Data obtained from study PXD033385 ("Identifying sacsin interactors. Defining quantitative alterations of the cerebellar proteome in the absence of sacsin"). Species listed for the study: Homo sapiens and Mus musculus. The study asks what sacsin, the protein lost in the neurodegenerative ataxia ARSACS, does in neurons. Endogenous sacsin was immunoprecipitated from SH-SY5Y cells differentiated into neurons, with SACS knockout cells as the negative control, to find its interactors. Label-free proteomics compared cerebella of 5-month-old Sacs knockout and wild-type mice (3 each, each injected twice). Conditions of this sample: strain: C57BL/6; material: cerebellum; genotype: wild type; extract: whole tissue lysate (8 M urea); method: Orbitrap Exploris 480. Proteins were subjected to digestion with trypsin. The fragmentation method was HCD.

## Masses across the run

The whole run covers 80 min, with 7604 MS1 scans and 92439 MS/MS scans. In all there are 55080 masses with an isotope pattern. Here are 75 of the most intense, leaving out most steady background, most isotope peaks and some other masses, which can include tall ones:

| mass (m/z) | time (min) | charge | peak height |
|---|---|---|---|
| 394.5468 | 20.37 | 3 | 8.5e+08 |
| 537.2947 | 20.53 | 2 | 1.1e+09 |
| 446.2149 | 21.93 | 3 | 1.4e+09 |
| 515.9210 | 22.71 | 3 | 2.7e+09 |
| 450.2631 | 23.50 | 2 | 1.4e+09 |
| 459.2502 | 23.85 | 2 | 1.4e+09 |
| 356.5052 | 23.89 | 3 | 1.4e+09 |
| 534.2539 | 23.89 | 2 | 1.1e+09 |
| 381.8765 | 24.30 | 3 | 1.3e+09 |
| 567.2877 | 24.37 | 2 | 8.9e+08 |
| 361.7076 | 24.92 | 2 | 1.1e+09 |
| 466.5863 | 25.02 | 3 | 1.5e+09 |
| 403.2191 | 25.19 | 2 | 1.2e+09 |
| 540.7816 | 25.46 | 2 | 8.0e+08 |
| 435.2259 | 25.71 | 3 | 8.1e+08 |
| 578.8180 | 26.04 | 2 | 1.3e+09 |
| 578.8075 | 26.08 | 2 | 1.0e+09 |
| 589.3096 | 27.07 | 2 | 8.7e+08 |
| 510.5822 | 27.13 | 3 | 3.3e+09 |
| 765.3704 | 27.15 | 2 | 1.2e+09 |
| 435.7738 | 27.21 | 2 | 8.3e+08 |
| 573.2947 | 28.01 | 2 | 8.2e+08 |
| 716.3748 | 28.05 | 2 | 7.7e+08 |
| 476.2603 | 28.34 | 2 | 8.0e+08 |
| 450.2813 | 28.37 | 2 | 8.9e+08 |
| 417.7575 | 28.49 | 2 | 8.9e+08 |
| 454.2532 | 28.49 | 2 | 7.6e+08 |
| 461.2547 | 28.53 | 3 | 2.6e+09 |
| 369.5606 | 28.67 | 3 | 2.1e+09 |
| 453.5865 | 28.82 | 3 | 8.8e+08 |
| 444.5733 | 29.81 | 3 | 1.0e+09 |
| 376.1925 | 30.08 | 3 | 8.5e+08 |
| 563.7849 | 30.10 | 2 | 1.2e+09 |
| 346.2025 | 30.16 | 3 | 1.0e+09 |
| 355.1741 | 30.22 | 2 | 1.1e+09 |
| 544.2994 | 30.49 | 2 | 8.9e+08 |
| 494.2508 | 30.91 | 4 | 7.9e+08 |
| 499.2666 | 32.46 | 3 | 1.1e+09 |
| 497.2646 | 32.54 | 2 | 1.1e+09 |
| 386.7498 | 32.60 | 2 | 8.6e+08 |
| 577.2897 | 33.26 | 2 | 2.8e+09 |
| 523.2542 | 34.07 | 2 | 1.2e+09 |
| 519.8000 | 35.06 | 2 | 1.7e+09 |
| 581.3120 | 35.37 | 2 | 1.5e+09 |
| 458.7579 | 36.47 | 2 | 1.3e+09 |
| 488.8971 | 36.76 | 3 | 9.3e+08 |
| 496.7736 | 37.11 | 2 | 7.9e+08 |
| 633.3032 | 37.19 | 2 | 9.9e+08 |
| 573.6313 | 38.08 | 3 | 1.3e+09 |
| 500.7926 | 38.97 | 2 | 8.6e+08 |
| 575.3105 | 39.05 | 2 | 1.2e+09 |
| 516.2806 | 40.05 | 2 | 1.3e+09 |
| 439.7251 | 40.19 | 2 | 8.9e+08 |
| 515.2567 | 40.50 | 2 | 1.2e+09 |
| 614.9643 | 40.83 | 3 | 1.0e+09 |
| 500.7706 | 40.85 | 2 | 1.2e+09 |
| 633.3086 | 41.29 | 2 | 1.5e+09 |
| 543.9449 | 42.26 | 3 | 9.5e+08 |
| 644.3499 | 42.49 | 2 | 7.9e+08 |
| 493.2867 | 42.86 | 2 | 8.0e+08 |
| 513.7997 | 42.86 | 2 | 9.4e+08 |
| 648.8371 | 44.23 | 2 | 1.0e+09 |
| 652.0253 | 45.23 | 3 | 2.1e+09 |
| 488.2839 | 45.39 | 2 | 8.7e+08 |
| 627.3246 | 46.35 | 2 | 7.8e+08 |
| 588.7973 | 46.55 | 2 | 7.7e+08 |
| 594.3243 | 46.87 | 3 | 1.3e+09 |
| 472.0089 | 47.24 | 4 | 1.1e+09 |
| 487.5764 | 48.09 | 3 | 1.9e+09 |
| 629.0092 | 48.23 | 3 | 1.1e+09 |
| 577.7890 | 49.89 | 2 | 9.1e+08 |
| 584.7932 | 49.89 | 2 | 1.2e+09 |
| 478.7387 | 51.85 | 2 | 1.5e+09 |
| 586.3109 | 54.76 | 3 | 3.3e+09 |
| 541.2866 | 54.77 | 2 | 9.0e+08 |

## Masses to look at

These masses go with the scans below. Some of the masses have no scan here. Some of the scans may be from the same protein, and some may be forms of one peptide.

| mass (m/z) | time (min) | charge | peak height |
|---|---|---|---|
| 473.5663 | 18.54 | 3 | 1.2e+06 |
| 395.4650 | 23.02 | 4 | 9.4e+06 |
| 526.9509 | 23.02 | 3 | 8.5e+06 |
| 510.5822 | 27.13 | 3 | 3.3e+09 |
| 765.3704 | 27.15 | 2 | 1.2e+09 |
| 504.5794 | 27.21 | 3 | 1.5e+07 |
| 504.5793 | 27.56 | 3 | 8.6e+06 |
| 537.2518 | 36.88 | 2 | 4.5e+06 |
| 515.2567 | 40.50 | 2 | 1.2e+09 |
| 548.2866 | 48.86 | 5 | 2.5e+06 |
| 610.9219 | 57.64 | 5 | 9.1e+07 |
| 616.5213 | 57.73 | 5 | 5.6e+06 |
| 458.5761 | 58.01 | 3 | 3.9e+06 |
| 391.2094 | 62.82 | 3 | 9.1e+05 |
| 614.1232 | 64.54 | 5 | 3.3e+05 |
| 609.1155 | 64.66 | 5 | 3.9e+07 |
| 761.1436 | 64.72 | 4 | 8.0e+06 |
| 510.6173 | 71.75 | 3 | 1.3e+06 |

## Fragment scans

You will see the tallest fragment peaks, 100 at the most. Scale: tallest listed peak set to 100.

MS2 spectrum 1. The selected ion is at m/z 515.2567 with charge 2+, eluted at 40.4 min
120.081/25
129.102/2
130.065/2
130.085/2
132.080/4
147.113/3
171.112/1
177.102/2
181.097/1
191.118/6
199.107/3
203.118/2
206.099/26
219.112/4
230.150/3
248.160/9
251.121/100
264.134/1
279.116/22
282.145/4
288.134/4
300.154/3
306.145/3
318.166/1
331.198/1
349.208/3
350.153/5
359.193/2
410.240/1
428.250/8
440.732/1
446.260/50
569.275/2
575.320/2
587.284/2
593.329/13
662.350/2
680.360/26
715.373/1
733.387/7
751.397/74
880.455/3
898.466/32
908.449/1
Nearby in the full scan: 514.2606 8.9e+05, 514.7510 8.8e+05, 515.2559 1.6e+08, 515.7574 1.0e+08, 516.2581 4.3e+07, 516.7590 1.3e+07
Peak annotations:
147.113 y1 +K
248.160 y2 +T
349.208 y3 +T
446.260 y4 +P
593.329 y5 +F
680.360 y6 +S
751.397 y7 +A
898.466 y8 +F
279.116 b2 +MF
350.153 b3 +A
129.102 y1-H2O
130.085 y1-NH3
230.150 y2-H2O
331.198 y3-H2O
428.250 y4-H2O
575.320 y5-H2O
662.350 y6-H2O
733.387 y7-H2O
880.455 y8-H2O
440.732 y8-H2O^2
251.121 a2
171.112 internal-PT-CO
181.097 internal-PT-H2O
191.118 internal-FA-CO
199.107 internal-PT
219.112 internal-FA
282.145 internal-PTT-H2O
288.134 internal-FAS-H2O
300.154 internal-PTT
306.145 internal-FAS
120.081 F immonium
Potential peptides:
1. MFASFPTTK, probability 99%
Protein: Hemoglobin subunit alpha (Hba, P01942) (or a close relative)

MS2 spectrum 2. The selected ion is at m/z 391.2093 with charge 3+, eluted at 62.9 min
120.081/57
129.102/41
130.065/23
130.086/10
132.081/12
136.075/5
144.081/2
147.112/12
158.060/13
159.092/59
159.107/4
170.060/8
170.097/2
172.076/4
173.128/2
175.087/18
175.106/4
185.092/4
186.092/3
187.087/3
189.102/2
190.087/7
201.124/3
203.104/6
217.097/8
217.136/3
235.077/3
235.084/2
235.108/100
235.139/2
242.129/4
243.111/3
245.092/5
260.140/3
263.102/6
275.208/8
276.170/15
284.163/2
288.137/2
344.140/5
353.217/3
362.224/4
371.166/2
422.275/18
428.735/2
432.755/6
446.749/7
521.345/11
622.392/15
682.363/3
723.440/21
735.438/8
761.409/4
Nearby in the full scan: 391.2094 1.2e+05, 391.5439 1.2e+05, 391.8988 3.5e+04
Peak annotations:
147.112 y1 +K
275.208 y2 +K
422.275 y3 +F
521.345 y4 +V
622.392 y5 +T
723.440 y6 +T
362.224 y6^2
263.102 b2 +DF
129.102 y1-H2O
130.086 y1-NH3
353.217 y6-H2O^2
446.749 y7-NH3^2
245.092 b2-H2O
235.108 a2
173.128 internal-TV-CO
175.106 internal-TT-CO
185.092 internal-TT-H2O
201.124 internal-TV
203.104 internal-TT
260.140 internal-WT-CO
276.170 internal-FK
288.137 internal-WT
120.081 F immonium
159.092 W immonium
Potential peptides:
1. DFWTTVFKK, probability 99%
Protein: Trafficking protein particle complex subunit 6B (Trappc6b, Q9D289)

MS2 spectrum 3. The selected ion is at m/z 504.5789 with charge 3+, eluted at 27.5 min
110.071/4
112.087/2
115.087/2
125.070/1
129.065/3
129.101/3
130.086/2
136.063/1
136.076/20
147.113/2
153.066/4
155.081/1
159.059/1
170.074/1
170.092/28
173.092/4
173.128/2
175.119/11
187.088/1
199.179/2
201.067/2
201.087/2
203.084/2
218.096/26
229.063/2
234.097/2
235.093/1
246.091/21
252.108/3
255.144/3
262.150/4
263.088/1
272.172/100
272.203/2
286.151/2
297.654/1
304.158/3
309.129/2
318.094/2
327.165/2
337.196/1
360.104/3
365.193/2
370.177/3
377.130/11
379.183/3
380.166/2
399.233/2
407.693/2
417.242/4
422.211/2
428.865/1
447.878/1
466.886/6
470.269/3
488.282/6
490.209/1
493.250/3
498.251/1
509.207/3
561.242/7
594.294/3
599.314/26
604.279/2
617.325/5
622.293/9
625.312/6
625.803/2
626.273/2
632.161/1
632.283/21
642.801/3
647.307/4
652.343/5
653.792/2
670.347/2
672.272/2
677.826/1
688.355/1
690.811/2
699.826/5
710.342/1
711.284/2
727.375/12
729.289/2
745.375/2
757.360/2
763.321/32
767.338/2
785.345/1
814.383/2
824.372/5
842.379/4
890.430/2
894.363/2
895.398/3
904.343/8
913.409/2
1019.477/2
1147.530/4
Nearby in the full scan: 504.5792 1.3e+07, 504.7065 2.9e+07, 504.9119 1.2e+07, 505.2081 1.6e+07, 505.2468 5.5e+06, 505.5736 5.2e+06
Peak annotations: nothing assigned
Potential peptides: no peptide assigned

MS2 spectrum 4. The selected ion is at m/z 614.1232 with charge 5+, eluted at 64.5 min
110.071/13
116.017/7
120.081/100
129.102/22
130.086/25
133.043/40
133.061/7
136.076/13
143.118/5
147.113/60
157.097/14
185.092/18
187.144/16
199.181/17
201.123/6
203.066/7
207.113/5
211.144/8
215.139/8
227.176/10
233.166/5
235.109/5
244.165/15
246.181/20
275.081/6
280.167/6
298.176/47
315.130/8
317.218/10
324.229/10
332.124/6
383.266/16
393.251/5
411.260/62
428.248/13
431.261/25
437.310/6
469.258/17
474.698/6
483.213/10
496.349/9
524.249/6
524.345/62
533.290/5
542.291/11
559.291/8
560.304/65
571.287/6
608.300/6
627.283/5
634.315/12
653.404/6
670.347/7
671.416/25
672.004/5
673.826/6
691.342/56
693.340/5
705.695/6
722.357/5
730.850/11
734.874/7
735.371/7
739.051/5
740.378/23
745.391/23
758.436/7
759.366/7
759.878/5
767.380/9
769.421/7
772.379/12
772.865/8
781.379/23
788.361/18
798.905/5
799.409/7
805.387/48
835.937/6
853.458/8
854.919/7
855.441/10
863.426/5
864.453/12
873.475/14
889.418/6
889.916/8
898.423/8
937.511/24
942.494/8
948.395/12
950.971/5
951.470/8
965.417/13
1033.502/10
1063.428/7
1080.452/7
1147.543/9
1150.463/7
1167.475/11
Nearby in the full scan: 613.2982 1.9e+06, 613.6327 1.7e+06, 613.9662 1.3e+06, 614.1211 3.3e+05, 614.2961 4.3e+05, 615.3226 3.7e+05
Peak annotations:
147.113 y1 +K
533.290 y5
670.347 y6 +H
769.421 y7 +V
937.511 y9 +PA
469.258 y9^2
734.874 y14^2
950.971 y18^2
634.315 y18^3
672.004 y19^3 +L
705.695 y20^3 +T
227.176 b2 +LL
627.283 b5 +SH[Oxidation]C[Carbamidomethyl]
740.378 b6 +L
853.458 b7 +L
129.102 y1-H2O
130.086 y1-NH3
863.426 y16-NH3^2
722.357 b6-H2O
199.181 a2
110.071 H immonium
120.081 F immonium
133.043 C(cam) immonium
735.371 y14^2 M+1
951.470 y18^2 M+1
Potential peptides:
1. LLSH[Oxidation]C[Carbamidomethyl]LLVTLASHHPADFTPAVHASLDK, probability 40%
Protein: Hemoglobin subunit alpha (Hba, P01942) (or a close relative), if the peptide is right

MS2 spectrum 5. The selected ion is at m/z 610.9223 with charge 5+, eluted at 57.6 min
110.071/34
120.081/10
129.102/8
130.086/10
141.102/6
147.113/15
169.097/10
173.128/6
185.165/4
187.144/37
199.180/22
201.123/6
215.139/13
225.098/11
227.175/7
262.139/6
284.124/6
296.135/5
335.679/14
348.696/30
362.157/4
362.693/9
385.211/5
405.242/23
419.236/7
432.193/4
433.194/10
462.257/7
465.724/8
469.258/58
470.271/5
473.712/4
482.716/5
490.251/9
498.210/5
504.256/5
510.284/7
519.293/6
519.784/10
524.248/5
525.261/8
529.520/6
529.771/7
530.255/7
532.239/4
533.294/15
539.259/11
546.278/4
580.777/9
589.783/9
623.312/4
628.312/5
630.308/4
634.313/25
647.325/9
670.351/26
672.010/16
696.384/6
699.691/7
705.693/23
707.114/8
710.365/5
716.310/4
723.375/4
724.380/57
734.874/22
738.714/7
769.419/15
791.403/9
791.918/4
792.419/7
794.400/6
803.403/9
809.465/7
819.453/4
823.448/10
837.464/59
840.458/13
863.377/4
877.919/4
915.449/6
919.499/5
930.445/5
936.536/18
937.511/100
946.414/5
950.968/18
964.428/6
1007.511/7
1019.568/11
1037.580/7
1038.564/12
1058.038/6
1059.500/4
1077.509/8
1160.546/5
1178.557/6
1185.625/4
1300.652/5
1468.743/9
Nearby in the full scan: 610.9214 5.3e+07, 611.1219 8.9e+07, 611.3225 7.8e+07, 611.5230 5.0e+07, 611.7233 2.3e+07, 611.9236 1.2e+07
Peak annotations:
147.113 y1 +K
262.139 y2 +D
462.257 y4 +SL
533.294 y5 +A
670.351 y6 +H
335.679 y6^2
769.419 y7 +V
385.211 y7^2
840.458 y8 +A
937.511 y9 +P
469.258 y9^2
1038.564 y10 +T
519.784 y10^2
1185.625 y11 +F
1300.652 y12 +D
1468.743 y14 +PA
734.874 y14^2
490.251 y14^3
803.403 y15^2 +H
915.449 y17^2 +SH
950.968 y18^2 +A
634.313 y18^3
1007.511 y19^2 +L
672.010 y19^3
1058.038 y20^2 +T
705.693 y20^3
738.714 y21^3 +V
227.175 b2 +LL
724.380 b6
362.693 b6^2
837.464 b7 +L
419.236 b7^2
936.536 b8 +V
1037.580 b9 +T
519.293 b9^2
129.102 y1-H2O
130.086 y1-NH3
919.499 y9-H2O
794.400 y15-H2O^2
819.453 b7-H2O
1019.568 b9-H2O
510.284 b9-H2O^2
199.180 a2
696.384 a6
809.465 a7
141.102 internal-PA-CO
169.097 internal-PA
173.128 internal-LS-CO
187.144 internal-TL-CO
201.123 internal-LS
215.139 internal-TL
225.098 internal-SH
284.124 internal-PAD
296.135 internal-ASH
362.157 internal-SHH
433.194 internal-ASHH
498.210 internal-LSHC[Carbamidomethyl]
532.239 internal-PADFT
110.071 H immonium
120.081 F immonium
Potential peptides:
1. LLSHC[Carbamidomethyl]LLVTLASHHPADFTPAVHASLDK, probability 99%
Protein: Hemoglobin subunit alpha (Hba, P01942) (or a close relative)

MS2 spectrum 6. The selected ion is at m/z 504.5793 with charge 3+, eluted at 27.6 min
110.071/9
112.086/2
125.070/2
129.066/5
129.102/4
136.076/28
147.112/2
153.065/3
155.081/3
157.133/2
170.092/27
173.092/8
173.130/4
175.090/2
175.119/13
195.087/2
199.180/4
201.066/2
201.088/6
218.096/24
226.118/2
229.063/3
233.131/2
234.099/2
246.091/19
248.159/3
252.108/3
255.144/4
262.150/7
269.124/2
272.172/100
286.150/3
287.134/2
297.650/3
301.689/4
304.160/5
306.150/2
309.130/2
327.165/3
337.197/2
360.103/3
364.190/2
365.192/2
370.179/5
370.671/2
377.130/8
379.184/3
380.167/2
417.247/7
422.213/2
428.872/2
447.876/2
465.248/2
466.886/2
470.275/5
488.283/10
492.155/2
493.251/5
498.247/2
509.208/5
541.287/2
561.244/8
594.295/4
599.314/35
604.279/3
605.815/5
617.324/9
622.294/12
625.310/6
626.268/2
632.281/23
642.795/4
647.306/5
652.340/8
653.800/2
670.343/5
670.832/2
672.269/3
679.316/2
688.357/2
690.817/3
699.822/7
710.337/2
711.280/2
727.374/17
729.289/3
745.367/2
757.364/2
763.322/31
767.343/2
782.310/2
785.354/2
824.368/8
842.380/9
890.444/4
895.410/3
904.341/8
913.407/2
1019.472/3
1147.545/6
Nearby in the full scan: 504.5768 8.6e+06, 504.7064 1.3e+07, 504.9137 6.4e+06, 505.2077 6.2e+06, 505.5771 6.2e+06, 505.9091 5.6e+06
Peak annotations:
175.119 y1 +R
304.160 y2 +E
417.247 y3 +L
488.283 y4 +A
599.314 y5 +E[Dehydrated]
670.343 y6 +A
727.374 y7 +G
364.190 y7^2
890.444 y8 +Y
1019.472 y9 +E
1147.545 y11 +GA
642.795 y12^2 +H
428.872 y12^3
447.876 y13^3 +G
699.822 y14^2 +G
466.886 y14^3
365.192 b4
422.213 b5 +G
493.251 b6 +A
622.294 b7 +E
785.354 b8 +Y
842.380 b9 +G
913.407 b10 +A
286.150 y2-H2O
287.134 y2-NH3
470.275 y4-H2O
652.340 y6-H2O
327.165 y6-NH3^2
710.337 y7-NH3
690.817 y14-H2O^2
604.279 b7-H2O
767.343 b8-H2O
824.368 b9-H2O
895.410 b10-H2O
337.197 a4
594.295 a7
757.364 a8
252.108 internal-GGH
309.130 internal-GGHG
110.071 H immonium
112.086 R-NH3 immonium
136.076 Y immonium
Potential peptides:
1. IGGHGAEYGAE[Dehydrated]ALER, probability 75%
Protein: Hemoglobin subunit alpha (Hba, P01942) (or a close relative), if the peptide is right

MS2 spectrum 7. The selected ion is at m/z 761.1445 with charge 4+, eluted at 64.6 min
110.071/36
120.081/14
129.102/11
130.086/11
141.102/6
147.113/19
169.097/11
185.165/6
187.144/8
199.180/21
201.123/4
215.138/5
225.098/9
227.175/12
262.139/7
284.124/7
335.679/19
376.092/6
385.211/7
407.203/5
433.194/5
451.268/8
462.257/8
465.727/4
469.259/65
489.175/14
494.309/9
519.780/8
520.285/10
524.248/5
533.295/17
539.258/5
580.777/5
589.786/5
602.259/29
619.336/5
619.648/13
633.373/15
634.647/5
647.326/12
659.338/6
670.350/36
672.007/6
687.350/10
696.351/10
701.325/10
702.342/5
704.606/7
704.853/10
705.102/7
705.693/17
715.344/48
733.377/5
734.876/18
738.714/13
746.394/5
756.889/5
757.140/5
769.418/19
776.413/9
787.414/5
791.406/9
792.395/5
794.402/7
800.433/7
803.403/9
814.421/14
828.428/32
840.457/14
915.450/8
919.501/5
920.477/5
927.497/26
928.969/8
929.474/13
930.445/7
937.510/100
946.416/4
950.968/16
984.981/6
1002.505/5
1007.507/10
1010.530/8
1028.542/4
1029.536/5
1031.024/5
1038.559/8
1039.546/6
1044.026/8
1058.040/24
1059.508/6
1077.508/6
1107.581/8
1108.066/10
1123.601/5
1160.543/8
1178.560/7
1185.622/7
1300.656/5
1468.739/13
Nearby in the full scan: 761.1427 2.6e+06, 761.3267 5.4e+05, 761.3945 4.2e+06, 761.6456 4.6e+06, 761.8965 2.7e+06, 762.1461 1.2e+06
Compared with scan 5, the neutral mass is about 9.03 Da lighter. The peaks in common include scan 5's y15^2, y17^2, y18^2, y19^2, y19^3, y20^2, y20^3 and y21^3. Moved by the same mass: that scan's b6 to 715.344, b7 to 828.428, b8 to 927.497, b9 to 1028.542.
Peak annotations:
147.113 y1 +K
262.139 y2 +D
462.257 y4 +SL
533.295 y5 +A
670.350 y6 +H
335.679 y6^2
769.418 y7 +V
385.211 y7^2
840.457 y8 +A
937.510 y9 +P
469.259 y9^2
1038.559 y10 +T
519.780 y10^2
1185.622 y11 +F
1300.656 y12 +D
1468.739 y14 +PA
734.876 y14^2
803.403 y15^2 +H
915.450 y17^2 +SH
950.968 y18^2 +A
1007.507 y19^2 +L
672.007 y19^3
1058.040 y20^2 +T
705.693 y20^3
738.714 y21^3 +V
776.413 y22^3 +L
704.606 y26^4
227.175 b2 +LL
451.268 b4 +SH
602.259 b5 +C[Trioxidation]
715.344 b6 +L
828.428 b7 +L
927.497 b8 +V
1028.542 b9 +T
787.414 b14^2
928.969 b17^2 +PAD
619.648 b17^3
1002.505 b18^2 +F
791.406 b22^3
129.102 y1-H2O
130.086 y1-NH3
919.501 y9-H2O
920.477 y9-NH3
794.402 y15-H2O^2
1010.530 b9-H2O
1044.026 b19-H2O^2
199.180 a2
687.350 a6
800.433 a7
756.889 p-NH3^4
141.102 internal-PA-CO
169.097 internal-PA
187.144 internal-TL-CO
201.123 internal-LS
215.138 internal-TL
225.098 internal-SH
284.124 internal-PAD
376.092 internal-SHC[Trioxidation]
433.194 internal-ASHH
489.175 internal-LSHC[Trioxidation]
110.071 H immonium
120.081 F immonium
520.285 y10^2 M+1
704.853 y26^4 M+1
705.102 y26^4 M+2
757.140 p-NH3^4 M+1
929.474 b17^2 M+1
Potential peptides:
1. LLSHC[Trioxidation]LLVTLASHHPADFTPAVHASLDK, probability 90%
Protein: Hemoglobin subunit alpha (Hba, P01942) (or a close relative)

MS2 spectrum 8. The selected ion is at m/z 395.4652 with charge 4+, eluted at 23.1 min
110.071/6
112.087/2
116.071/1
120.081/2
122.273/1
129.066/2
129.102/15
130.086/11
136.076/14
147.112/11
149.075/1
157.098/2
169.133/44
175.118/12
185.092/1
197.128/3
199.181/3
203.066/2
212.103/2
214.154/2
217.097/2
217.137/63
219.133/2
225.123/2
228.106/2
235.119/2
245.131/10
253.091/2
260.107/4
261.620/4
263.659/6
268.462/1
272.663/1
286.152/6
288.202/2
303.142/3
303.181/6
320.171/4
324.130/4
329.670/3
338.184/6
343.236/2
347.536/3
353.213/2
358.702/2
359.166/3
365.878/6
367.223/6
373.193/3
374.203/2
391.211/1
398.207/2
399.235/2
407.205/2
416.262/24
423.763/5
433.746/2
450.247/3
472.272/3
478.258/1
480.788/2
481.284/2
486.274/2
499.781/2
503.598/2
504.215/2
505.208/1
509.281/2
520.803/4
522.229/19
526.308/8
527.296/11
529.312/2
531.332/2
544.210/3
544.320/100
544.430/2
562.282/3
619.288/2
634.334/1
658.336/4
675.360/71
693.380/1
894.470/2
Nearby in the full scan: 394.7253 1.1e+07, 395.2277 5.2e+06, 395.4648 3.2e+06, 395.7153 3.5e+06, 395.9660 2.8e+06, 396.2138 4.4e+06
Peak annotations:
147.112 y1 +K
343.236 y3 +PV
367.223 y6^2 +ARY
423.763 y7^2 +L
480.788 y8^2 +N
529.312 y9^2 +P
353.213 y9^3
320.171 b2 +YR
407.205 b3 +S
522.229 b4 +D
261.620 b4^2
619.288 b5 +P
478.258 b12^3
129.102 y1-H2O
130.086 y1-NH3
358.702 y6-NH3^2
472.272 y8-NH3^2
520.803 y9-NH3^2
303.142 b2-NH3
504.215 b4-H2O
505.208 b4-NH3
658.336 b11-H2O^2
391.211 p-NH3^4
112.087 R-NH3 immonium
136.076 Y immonium
Potential peptides:
1. YRSDPNLARYPVK, probability 99%
Protein: Regulating synaptic membrane exocytosis 1 (Rims1, F6VBV0) (or a close relative)

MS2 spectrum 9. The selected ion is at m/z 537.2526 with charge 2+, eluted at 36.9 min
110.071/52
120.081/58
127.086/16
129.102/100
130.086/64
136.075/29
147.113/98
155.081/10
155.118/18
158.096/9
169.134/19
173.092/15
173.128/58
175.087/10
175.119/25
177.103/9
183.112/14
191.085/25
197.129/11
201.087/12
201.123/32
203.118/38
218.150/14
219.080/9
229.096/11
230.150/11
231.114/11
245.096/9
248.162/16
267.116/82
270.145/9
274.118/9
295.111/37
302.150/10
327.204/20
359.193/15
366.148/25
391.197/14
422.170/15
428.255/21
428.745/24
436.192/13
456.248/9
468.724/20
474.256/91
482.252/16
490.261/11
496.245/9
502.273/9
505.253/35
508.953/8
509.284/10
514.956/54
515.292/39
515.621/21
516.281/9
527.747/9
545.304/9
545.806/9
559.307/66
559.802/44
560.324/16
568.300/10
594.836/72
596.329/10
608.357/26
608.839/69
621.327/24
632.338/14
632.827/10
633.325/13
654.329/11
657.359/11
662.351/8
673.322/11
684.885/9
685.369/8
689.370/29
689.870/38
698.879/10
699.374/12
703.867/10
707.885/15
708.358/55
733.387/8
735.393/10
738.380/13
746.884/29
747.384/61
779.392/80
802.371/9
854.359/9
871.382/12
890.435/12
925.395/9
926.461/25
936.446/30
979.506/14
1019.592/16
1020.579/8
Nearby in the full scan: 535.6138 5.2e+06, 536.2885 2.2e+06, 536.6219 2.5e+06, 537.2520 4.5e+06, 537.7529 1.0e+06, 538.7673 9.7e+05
Peak annotations:
147.113 y1 +K
248.162 y2 +T
474.256 y4 +PT[Formyl]
621.327 y5 +F
708.358 y6 +S
779.392 y7 +A
926.461 y8 +F
295.111 b2 +M[Oxidation]F
366.148 b3 +A
129.102 y1-H2O
130.086 y1-NH3
230.150 y2-H2O
359.193 y3-H2O
456.248 y4-H2O
231.114 b2-CH4SO
302.150 b3-CH4SO
267.116 a2
505.253 p-CH4SO^2
120.081 F immonium
Potential peptides:
1. M[Oxidation]FASFPT[Formyl]TK, probability 90%
Protein: Hemoglobin subunit alpha (Hba, P01942) (or a close relative)

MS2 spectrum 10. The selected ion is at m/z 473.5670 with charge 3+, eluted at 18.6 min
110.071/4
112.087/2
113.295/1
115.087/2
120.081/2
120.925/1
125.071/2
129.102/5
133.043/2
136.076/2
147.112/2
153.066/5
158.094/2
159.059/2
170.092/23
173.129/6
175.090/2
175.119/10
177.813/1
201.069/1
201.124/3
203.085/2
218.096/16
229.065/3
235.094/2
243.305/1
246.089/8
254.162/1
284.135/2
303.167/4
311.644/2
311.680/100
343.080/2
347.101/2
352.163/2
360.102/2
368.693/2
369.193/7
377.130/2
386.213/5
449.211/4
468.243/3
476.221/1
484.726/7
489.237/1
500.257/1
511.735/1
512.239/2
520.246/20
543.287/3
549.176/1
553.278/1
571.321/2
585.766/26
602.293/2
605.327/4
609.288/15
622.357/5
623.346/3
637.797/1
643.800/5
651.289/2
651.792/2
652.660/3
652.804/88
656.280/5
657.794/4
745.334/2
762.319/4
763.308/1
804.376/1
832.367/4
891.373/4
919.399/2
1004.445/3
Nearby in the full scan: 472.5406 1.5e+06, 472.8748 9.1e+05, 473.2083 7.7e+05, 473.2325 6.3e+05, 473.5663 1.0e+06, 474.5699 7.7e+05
Peak annotations:
175.119 y1 +R
386.213 y3 +PN
602.293 y5 +ES
762.319 y6 +C[Carbamidomethyl]
1004.445 y8 +IE
609.288 y10^2 +GR
652.804 y11^2 +S
201.124 b2 +IS
158.094 y1-NH3
643.800 y11-H2O^2
173.129 a2
112.087 R-NH3 immonium
133.043 C(cam) immonium
Potential peptides:
1. ISGRIEC[Carbamidomethyl]ESPNR with an M+1 precursor, probability 99%
Protein: Phospholipid-transporting ATPase IA (Atp8a1, P70704)

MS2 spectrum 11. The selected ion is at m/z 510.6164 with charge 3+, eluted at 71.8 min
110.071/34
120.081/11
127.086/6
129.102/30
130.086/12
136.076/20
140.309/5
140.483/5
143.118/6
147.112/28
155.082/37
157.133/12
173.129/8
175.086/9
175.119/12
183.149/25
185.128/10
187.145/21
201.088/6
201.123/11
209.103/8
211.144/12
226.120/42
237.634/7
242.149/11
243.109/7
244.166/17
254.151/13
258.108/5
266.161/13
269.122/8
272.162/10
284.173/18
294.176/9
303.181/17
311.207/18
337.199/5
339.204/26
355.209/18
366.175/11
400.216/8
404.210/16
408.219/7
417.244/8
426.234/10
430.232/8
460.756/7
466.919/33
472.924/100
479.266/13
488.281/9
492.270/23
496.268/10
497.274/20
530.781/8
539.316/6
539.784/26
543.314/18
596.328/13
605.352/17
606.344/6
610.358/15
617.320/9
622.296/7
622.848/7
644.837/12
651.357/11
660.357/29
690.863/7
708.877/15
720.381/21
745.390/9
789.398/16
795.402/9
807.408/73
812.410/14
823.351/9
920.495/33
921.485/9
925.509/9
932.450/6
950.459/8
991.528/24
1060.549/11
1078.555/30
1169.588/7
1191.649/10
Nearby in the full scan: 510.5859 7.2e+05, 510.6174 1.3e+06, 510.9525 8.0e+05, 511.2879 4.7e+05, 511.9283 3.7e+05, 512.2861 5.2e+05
Peak annotations:
147.112 y1 +K
284.173 y2 +H
355.209 y3 +A
492.270 y4 +H
605.352 y5 +L
303.181 y5^2
720.381 y6 +D
807.408 y7 +S
404.210 y7^2
920.495 y8 +L
460.756 y8^2
991.528 y9 +A
496.268 y9^2
1078.555 y10 +S
539.784 y10^2
1191.649 y11 +L
596.328 y11^2
660.357 y13^2 +GA
708.877 y14^2 +P
472.924 y14^3
211.144 b2 +LP
339.204 b4 +GA
539.316 b6 +LS
610.358 b7 +A
925.509 b10 +LSD
129.102 y1-H2O
130.086 y1-NH3
266.161 y2-H2O
337.199 y3-H2O
789.398 y7-H2O
1060.549 y10-H2O
530.781 y10-H2O^2
622.848 y12-H2O^2
651.357 y13-H2O^2
183.149 a2
311.207 a4
127.086 internal-PG-CO
155.082 internal-PG
157.133 internal-AL-CO
173.129 internal-LS-CO
185.128 internal-AL
201.123 internal-LS
209.103 internal-HA
226.120 internal-PGA
242.149 internal-GAL
254.151 internal-ALS-H2O
272.162 internal-ALS
366.175 internal-DLH
426.234 internal-PGALS
497.274 internal-PGALSA
110.071 H immonium
Potential peptides:
1. LPGALSALSDLHAHK, probability 99%
Protein: Hemoglobin subunit alpha (Hba, P01942) (or a close relative)

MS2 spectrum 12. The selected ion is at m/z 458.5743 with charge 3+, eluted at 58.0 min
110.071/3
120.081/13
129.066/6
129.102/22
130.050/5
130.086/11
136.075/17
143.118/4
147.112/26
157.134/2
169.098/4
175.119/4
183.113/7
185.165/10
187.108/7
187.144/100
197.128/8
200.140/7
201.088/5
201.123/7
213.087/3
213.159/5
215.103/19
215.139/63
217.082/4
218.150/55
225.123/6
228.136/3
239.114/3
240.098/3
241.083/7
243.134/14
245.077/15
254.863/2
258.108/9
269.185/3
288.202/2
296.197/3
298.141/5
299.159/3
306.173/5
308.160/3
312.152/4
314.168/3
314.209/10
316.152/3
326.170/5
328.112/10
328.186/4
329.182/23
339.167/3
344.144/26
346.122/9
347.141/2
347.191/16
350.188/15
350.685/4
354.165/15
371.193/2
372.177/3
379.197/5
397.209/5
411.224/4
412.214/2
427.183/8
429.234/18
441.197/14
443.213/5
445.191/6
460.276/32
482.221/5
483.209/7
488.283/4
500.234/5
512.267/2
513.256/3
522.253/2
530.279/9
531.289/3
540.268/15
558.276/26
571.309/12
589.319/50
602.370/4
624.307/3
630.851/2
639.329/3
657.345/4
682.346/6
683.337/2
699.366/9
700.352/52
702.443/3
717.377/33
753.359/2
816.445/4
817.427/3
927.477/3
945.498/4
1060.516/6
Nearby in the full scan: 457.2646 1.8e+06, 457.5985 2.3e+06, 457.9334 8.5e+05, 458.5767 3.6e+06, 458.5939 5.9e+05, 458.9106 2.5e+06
Peak annotations:
147.112 y1 +K
218.150 y2 +A
347.191 y3 +E
460.276 y4 +L
589.319 y5 +E
717.377 y6 +Q
816.445 y7 +V
1060.516 y9 +DE
215.139 b2 +TL
314.209 b3 +V
429.234 b4 +D
558.276 b5 +E
657.345 b6 +V
129.102 y1-H2O
130.086 y1-NH3
200.140 y2-H2O
201.123 y2-NH3
329.182 y3-H2O
571.309 y5-H2O
699.366 y6-H2O
700.352 y6-NH3
350.188 y6-H2O^2
927.477 y8-H2O
522.253 y9-NH3^2
197.128 b2-H2O
296.197 b3-H2O
411.224 b4-H2O
540.268 b5-H2O
639.329 b6-H2O
187.144 a2
530.279 a5
185.165 internal-LV-CO
187.108 internal-VD-CO
201.088 internal-EA
213.159 internal-LV
215.103 internal-VD
217.082 internal-DE-CO
225.123 internal-EL-H2O
240.098 internal-QE-H2O
243.134 internal-EL
245.077 internal-DE
258.108 internal-QE
328.186 internal-LVD
344.144 internal-VDE
354.165 internal-ELE-H2O
371.193 internal-QEL
372.177 internal-ELE
443.213 internal-VDEV
500.234 internal-QELE
Potential peptides:
1. TLVDEVQELEAK, probability 99%
Protein: Phospholipid-transporting ATPase IA (Atp8a1, P70704)

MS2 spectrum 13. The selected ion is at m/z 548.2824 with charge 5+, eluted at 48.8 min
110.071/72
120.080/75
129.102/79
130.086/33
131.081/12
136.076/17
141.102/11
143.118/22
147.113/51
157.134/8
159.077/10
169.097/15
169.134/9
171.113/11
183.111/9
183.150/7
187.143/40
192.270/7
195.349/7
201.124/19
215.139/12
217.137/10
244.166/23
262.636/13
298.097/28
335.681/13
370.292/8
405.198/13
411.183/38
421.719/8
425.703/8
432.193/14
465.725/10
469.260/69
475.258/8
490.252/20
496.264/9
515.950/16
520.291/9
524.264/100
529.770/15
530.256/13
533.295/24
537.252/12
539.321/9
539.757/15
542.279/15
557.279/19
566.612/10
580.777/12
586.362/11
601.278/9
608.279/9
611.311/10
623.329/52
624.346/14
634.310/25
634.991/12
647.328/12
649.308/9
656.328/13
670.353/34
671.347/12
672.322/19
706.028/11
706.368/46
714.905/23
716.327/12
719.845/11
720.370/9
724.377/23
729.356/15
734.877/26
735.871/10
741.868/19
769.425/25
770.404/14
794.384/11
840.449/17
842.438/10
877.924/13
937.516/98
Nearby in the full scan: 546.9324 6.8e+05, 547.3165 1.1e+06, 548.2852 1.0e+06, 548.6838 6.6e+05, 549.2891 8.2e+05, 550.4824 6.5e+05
Relative to scan 5, this peptide measures about 313.20 Da lighter. Recurring here: that scan's y6^2, y7, y8, y9, y9^2, y14^2, y14^3 and y18^3. Shifted by that mass, divided by the ion's charge: scan 5's b6 to 411.183 (b3 here), b7 to 524.264 (b4 here), b7^2 to 262.636 (b4^2 here), b8 to 623.329 (b5 here), b9 to 724.377 (b6 here).
Peak annotations:
147.113 y1 +K
533.295 y5
670.353 y6 +H
335.681 y6^2
769.425 y7 +V
840.449 y8 +A
937.516 y9 +P
469.260 y9^2
734.877 y14^2
490.252 y14^3
634.310 y18^3
298.097 b2 +HC[Carbamidomethyl]
411.183 b3 +L
524.264 b4 +L
262.636 b4^2
623.329 b5 +V
724.377 b6 +T
129.102 y1-H2O
130.086 y1-NH3
794.384 y15-H2O^2
706.368 b6-H2O
131.081 internal-AS-CO
141.102 internal-PA-CO
143.118 internal-AV-CO
159.077 internal-AS
169.097 internal-PA
171.113 internal-AV
183.111 internal-VT-H2O
187.143 internal-TL-CO
201.124 internal-VT
215.139 internal-TL
110.071 H immonium
120.080 F immonium
Potential peptides:
1. HC[Carbamidomethyl]LLVTLASHHPADFTPAVHASLDK, probability 99%
Protein: Hemoglobin subunit alpha (Hba, P01942) (or a close relative)

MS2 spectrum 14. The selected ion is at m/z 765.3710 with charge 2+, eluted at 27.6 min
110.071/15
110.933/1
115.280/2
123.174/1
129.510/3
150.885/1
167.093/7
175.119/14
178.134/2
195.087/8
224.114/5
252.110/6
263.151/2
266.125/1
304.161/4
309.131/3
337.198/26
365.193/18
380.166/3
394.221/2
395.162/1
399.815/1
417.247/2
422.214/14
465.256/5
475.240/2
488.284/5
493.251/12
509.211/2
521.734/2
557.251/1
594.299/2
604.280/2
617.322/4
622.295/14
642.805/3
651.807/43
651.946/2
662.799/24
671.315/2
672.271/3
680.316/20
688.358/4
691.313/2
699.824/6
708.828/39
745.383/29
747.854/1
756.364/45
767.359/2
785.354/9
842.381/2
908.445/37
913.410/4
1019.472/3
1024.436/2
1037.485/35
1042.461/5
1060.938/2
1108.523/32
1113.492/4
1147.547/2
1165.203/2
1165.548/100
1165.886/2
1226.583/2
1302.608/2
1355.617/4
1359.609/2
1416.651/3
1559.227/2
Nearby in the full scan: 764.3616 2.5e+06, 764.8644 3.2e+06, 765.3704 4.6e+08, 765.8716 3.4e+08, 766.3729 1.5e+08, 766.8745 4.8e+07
Peak annotations:
175.119 y1 +R
304.161 y2 +E
417.247 y3 +L
488.284 y4 +A
617.322 y5 +E
688.358 y6 +A
745.383 y7 +G
908.445 y8 +Y
1037.485 y9 +E
1108.523 y10 +A
1165.548 y11 +G
1302.608 y12 +H
651.807 y12^2
1359.609 y13 +G
680.316 y13^2
1416.651 y14 +G
708.828 y14^2
365.193 b4
422.214 b5 +G
493.251 b6 +A
622.295 b7 +E
785.354 b8 +Y
842.381 b9 +G
913.410 b10 +A
1042.461 b11 +E
521.734 b11^2
1113.492 b12 +A
557.251 b12^2
1226.583 b13 +L
1355.617 b14 +E
1019.472 y9-H2O
1147.547 y11-H2O
642.805 y12-H2O^2
671.315 y13-H2O^2
699.824 y14-H2O^2
475.240 b6-H2O
604.280 b7-H2O
1024.436 b11-H2O
337.198 a4
394.221 a5
465.256 a6
594.299 a7
756.364 p-H2O^2
167.093 internal-GH-CO
195.087 internal-GH
252.110 internal-GGH
266.125 internal-HGA
309.131 internal-GGHG
110.071 H immonium
Potential peptides:
1. IGGHGAEYGAEALER, probability 99%
Protein: Hemoglobin subunit alpha (Hba, P01942) (or a close relative)

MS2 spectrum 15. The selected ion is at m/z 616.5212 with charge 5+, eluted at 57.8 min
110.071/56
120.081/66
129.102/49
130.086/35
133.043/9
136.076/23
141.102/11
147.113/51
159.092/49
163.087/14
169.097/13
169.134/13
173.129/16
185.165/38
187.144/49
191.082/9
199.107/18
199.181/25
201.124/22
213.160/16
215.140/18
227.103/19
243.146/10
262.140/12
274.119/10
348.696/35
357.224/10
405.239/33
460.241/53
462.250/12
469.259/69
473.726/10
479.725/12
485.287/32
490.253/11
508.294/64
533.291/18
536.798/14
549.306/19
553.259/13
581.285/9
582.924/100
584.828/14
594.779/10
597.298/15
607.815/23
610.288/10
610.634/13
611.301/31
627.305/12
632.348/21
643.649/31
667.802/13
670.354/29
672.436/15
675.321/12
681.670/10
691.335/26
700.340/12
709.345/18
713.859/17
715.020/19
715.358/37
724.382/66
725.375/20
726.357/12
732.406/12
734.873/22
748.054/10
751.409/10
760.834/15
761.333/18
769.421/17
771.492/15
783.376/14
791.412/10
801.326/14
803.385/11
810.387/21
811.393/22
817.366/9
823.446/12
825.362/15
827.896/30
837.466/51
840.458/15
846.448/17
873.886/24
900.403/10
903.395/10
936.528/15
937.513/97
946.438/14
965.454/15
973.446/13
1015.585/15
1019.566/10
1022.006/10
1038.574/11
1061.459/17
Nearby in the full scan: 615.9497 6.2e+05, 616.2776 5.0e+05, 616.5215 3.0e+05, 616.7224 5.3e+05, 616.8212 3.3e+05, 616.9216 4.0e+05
Relative to scan 5, the neutral mass is about 27.99 Da heavier. The peaks in common include that scan's y6, y7, y8, y9, y9^2, y10, y14^2 and y14^3. Moved by the same mass, divided by the ion's charge: that scan's y18^3 to 643.649, y20^3 to 715.020, y21^3 to 748.054.
Peak annotations:
147.113 y1 +K
262.140 y2 +D
462.250 y4 +SL
533.291 y5 +A
670.354 y6 +H
769.421 y7 +V
840.458 y8 +A
937.513 y9 +P
469.259 y9^2
1038.574 y10 +T
734.873 y14^2
490.253 y14^3
643.649 y18^3
715.020 y20^3 +TL
748.054 y21^3 +V
823.446 y23^3 +LL
611.301 b5
724.382 b6 +L
837.466 b7 +L
936.528 b8 +V
129.102 y1-H2O
130.086 y1-NH3
751.409 y7-H2O
726.357 y14-NH3^2
1019.566 b9-H2O
199.181 a2
110.071 H immonium
120.081 F immonium
133.043 C(cam) immonium
715.358 y20^3 M+1
Potential peptides:
1. LLSHC[Carbamidomethyl]LLVTLAS[Formyl]HHPADFTPAVHASLDK, probability 75%
2. LLSHC[Carbamidomethyl]LLVT[Formyl]LASHHPADFTPAVHASLDK, probability 10%
Too few site-determining ions to place the modification firmly.
Protein: Hemoglobin subunit alpha (Hba, P01942) (or a close relative)

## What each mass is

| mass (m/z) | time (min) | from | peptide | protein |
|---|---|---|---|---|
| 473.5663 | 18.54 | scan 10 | ISGRIEC[Carbamidomethyl]ESPNR with an M+1 precursor | Atp8a1 |
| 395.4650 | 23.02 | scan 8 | YRSDPNLARYPVK | Rims1 (or a close relative) |
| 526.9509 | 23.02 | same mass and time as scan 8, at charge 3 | YRSDPNLARYPVK | Rims1 (or a close relative) |
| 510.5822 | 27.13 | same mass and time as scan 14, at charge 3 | IGGHGAEYGAEALER | Hba (or a close relative) |
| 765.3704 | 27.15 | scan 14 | IGGHGAEYGAEALER | Hba (or a close relative) |
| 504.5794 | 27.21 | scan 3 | not assigned | - |
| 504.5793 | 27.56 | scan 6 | IGGHGAEYGAE[Dehydrated]ALER (uncertain) | Hba (or a close relative), if the peptide is right |
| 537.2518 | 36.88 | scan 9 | M[Oxidation]FASFPT[Formyl]TK | Hba (or a close relative) |
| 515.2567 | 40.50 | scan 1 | MFASFPTTK | Hba (or a close relative) |
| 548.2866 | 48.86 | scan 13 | HC[Carbamidomethyl]LLVTLASHHPADFTPAVHASLDK | Hba (or a close relative) |
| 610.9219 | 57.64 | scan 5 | LLSHC[Carbamidomethyl]LLVTLASHHPADFTPAVHASLDK | Hba (or a close relative) |
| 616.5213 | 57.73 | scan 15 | LLSHC[Carbamidomethyl]LLVTLAS[Formyl]HHPADFTPAVHASLDK (site uncertain) | Hba (or a close relative) |
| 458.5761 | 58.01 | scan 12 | TLVDEVQELEAK | Atp8a1 |
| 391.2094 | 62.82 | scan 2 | DFWTTVFKK | Trappc6b |
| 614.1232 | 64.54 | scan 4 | LLSH[Oxidation]C[Carbamidomethyl]LLVTLASHHPADFTPAVHASLDK (only a guess) | Hba (or a close relative), if the peptide is right |
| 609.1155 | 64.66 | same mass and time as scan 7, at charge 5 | LLSHC[Trioxidation]LLVTLASHHPADFTPAVHASLDK | Hba (or a close relative) |
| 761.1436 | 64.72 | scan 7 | LLSHC[Trioxidation]LLVTLASHHPADFTPAVHASLDK | Hba (or a close relative) |
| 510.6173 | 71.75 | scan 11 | LPGALSALSDLHAHK | Hba (or a close relative) |

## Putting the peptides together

- Scans 1, 5, 7, 9, 11, 13, 14 and 15: 5 peptides of Hemoglobin subunit alpha (Hba, P01942). These scans cover residues 18-41, 77-91 and 101-128 of its 142 residues. Scans 4 and 6 may belong here too.
- Scans 10 and 12: 2 peptides of Phospholipid-transporting ATPase IA (Atp8a1, P70704). These scans cover residues 215-226 and 1079-1090 of its 1164 residues.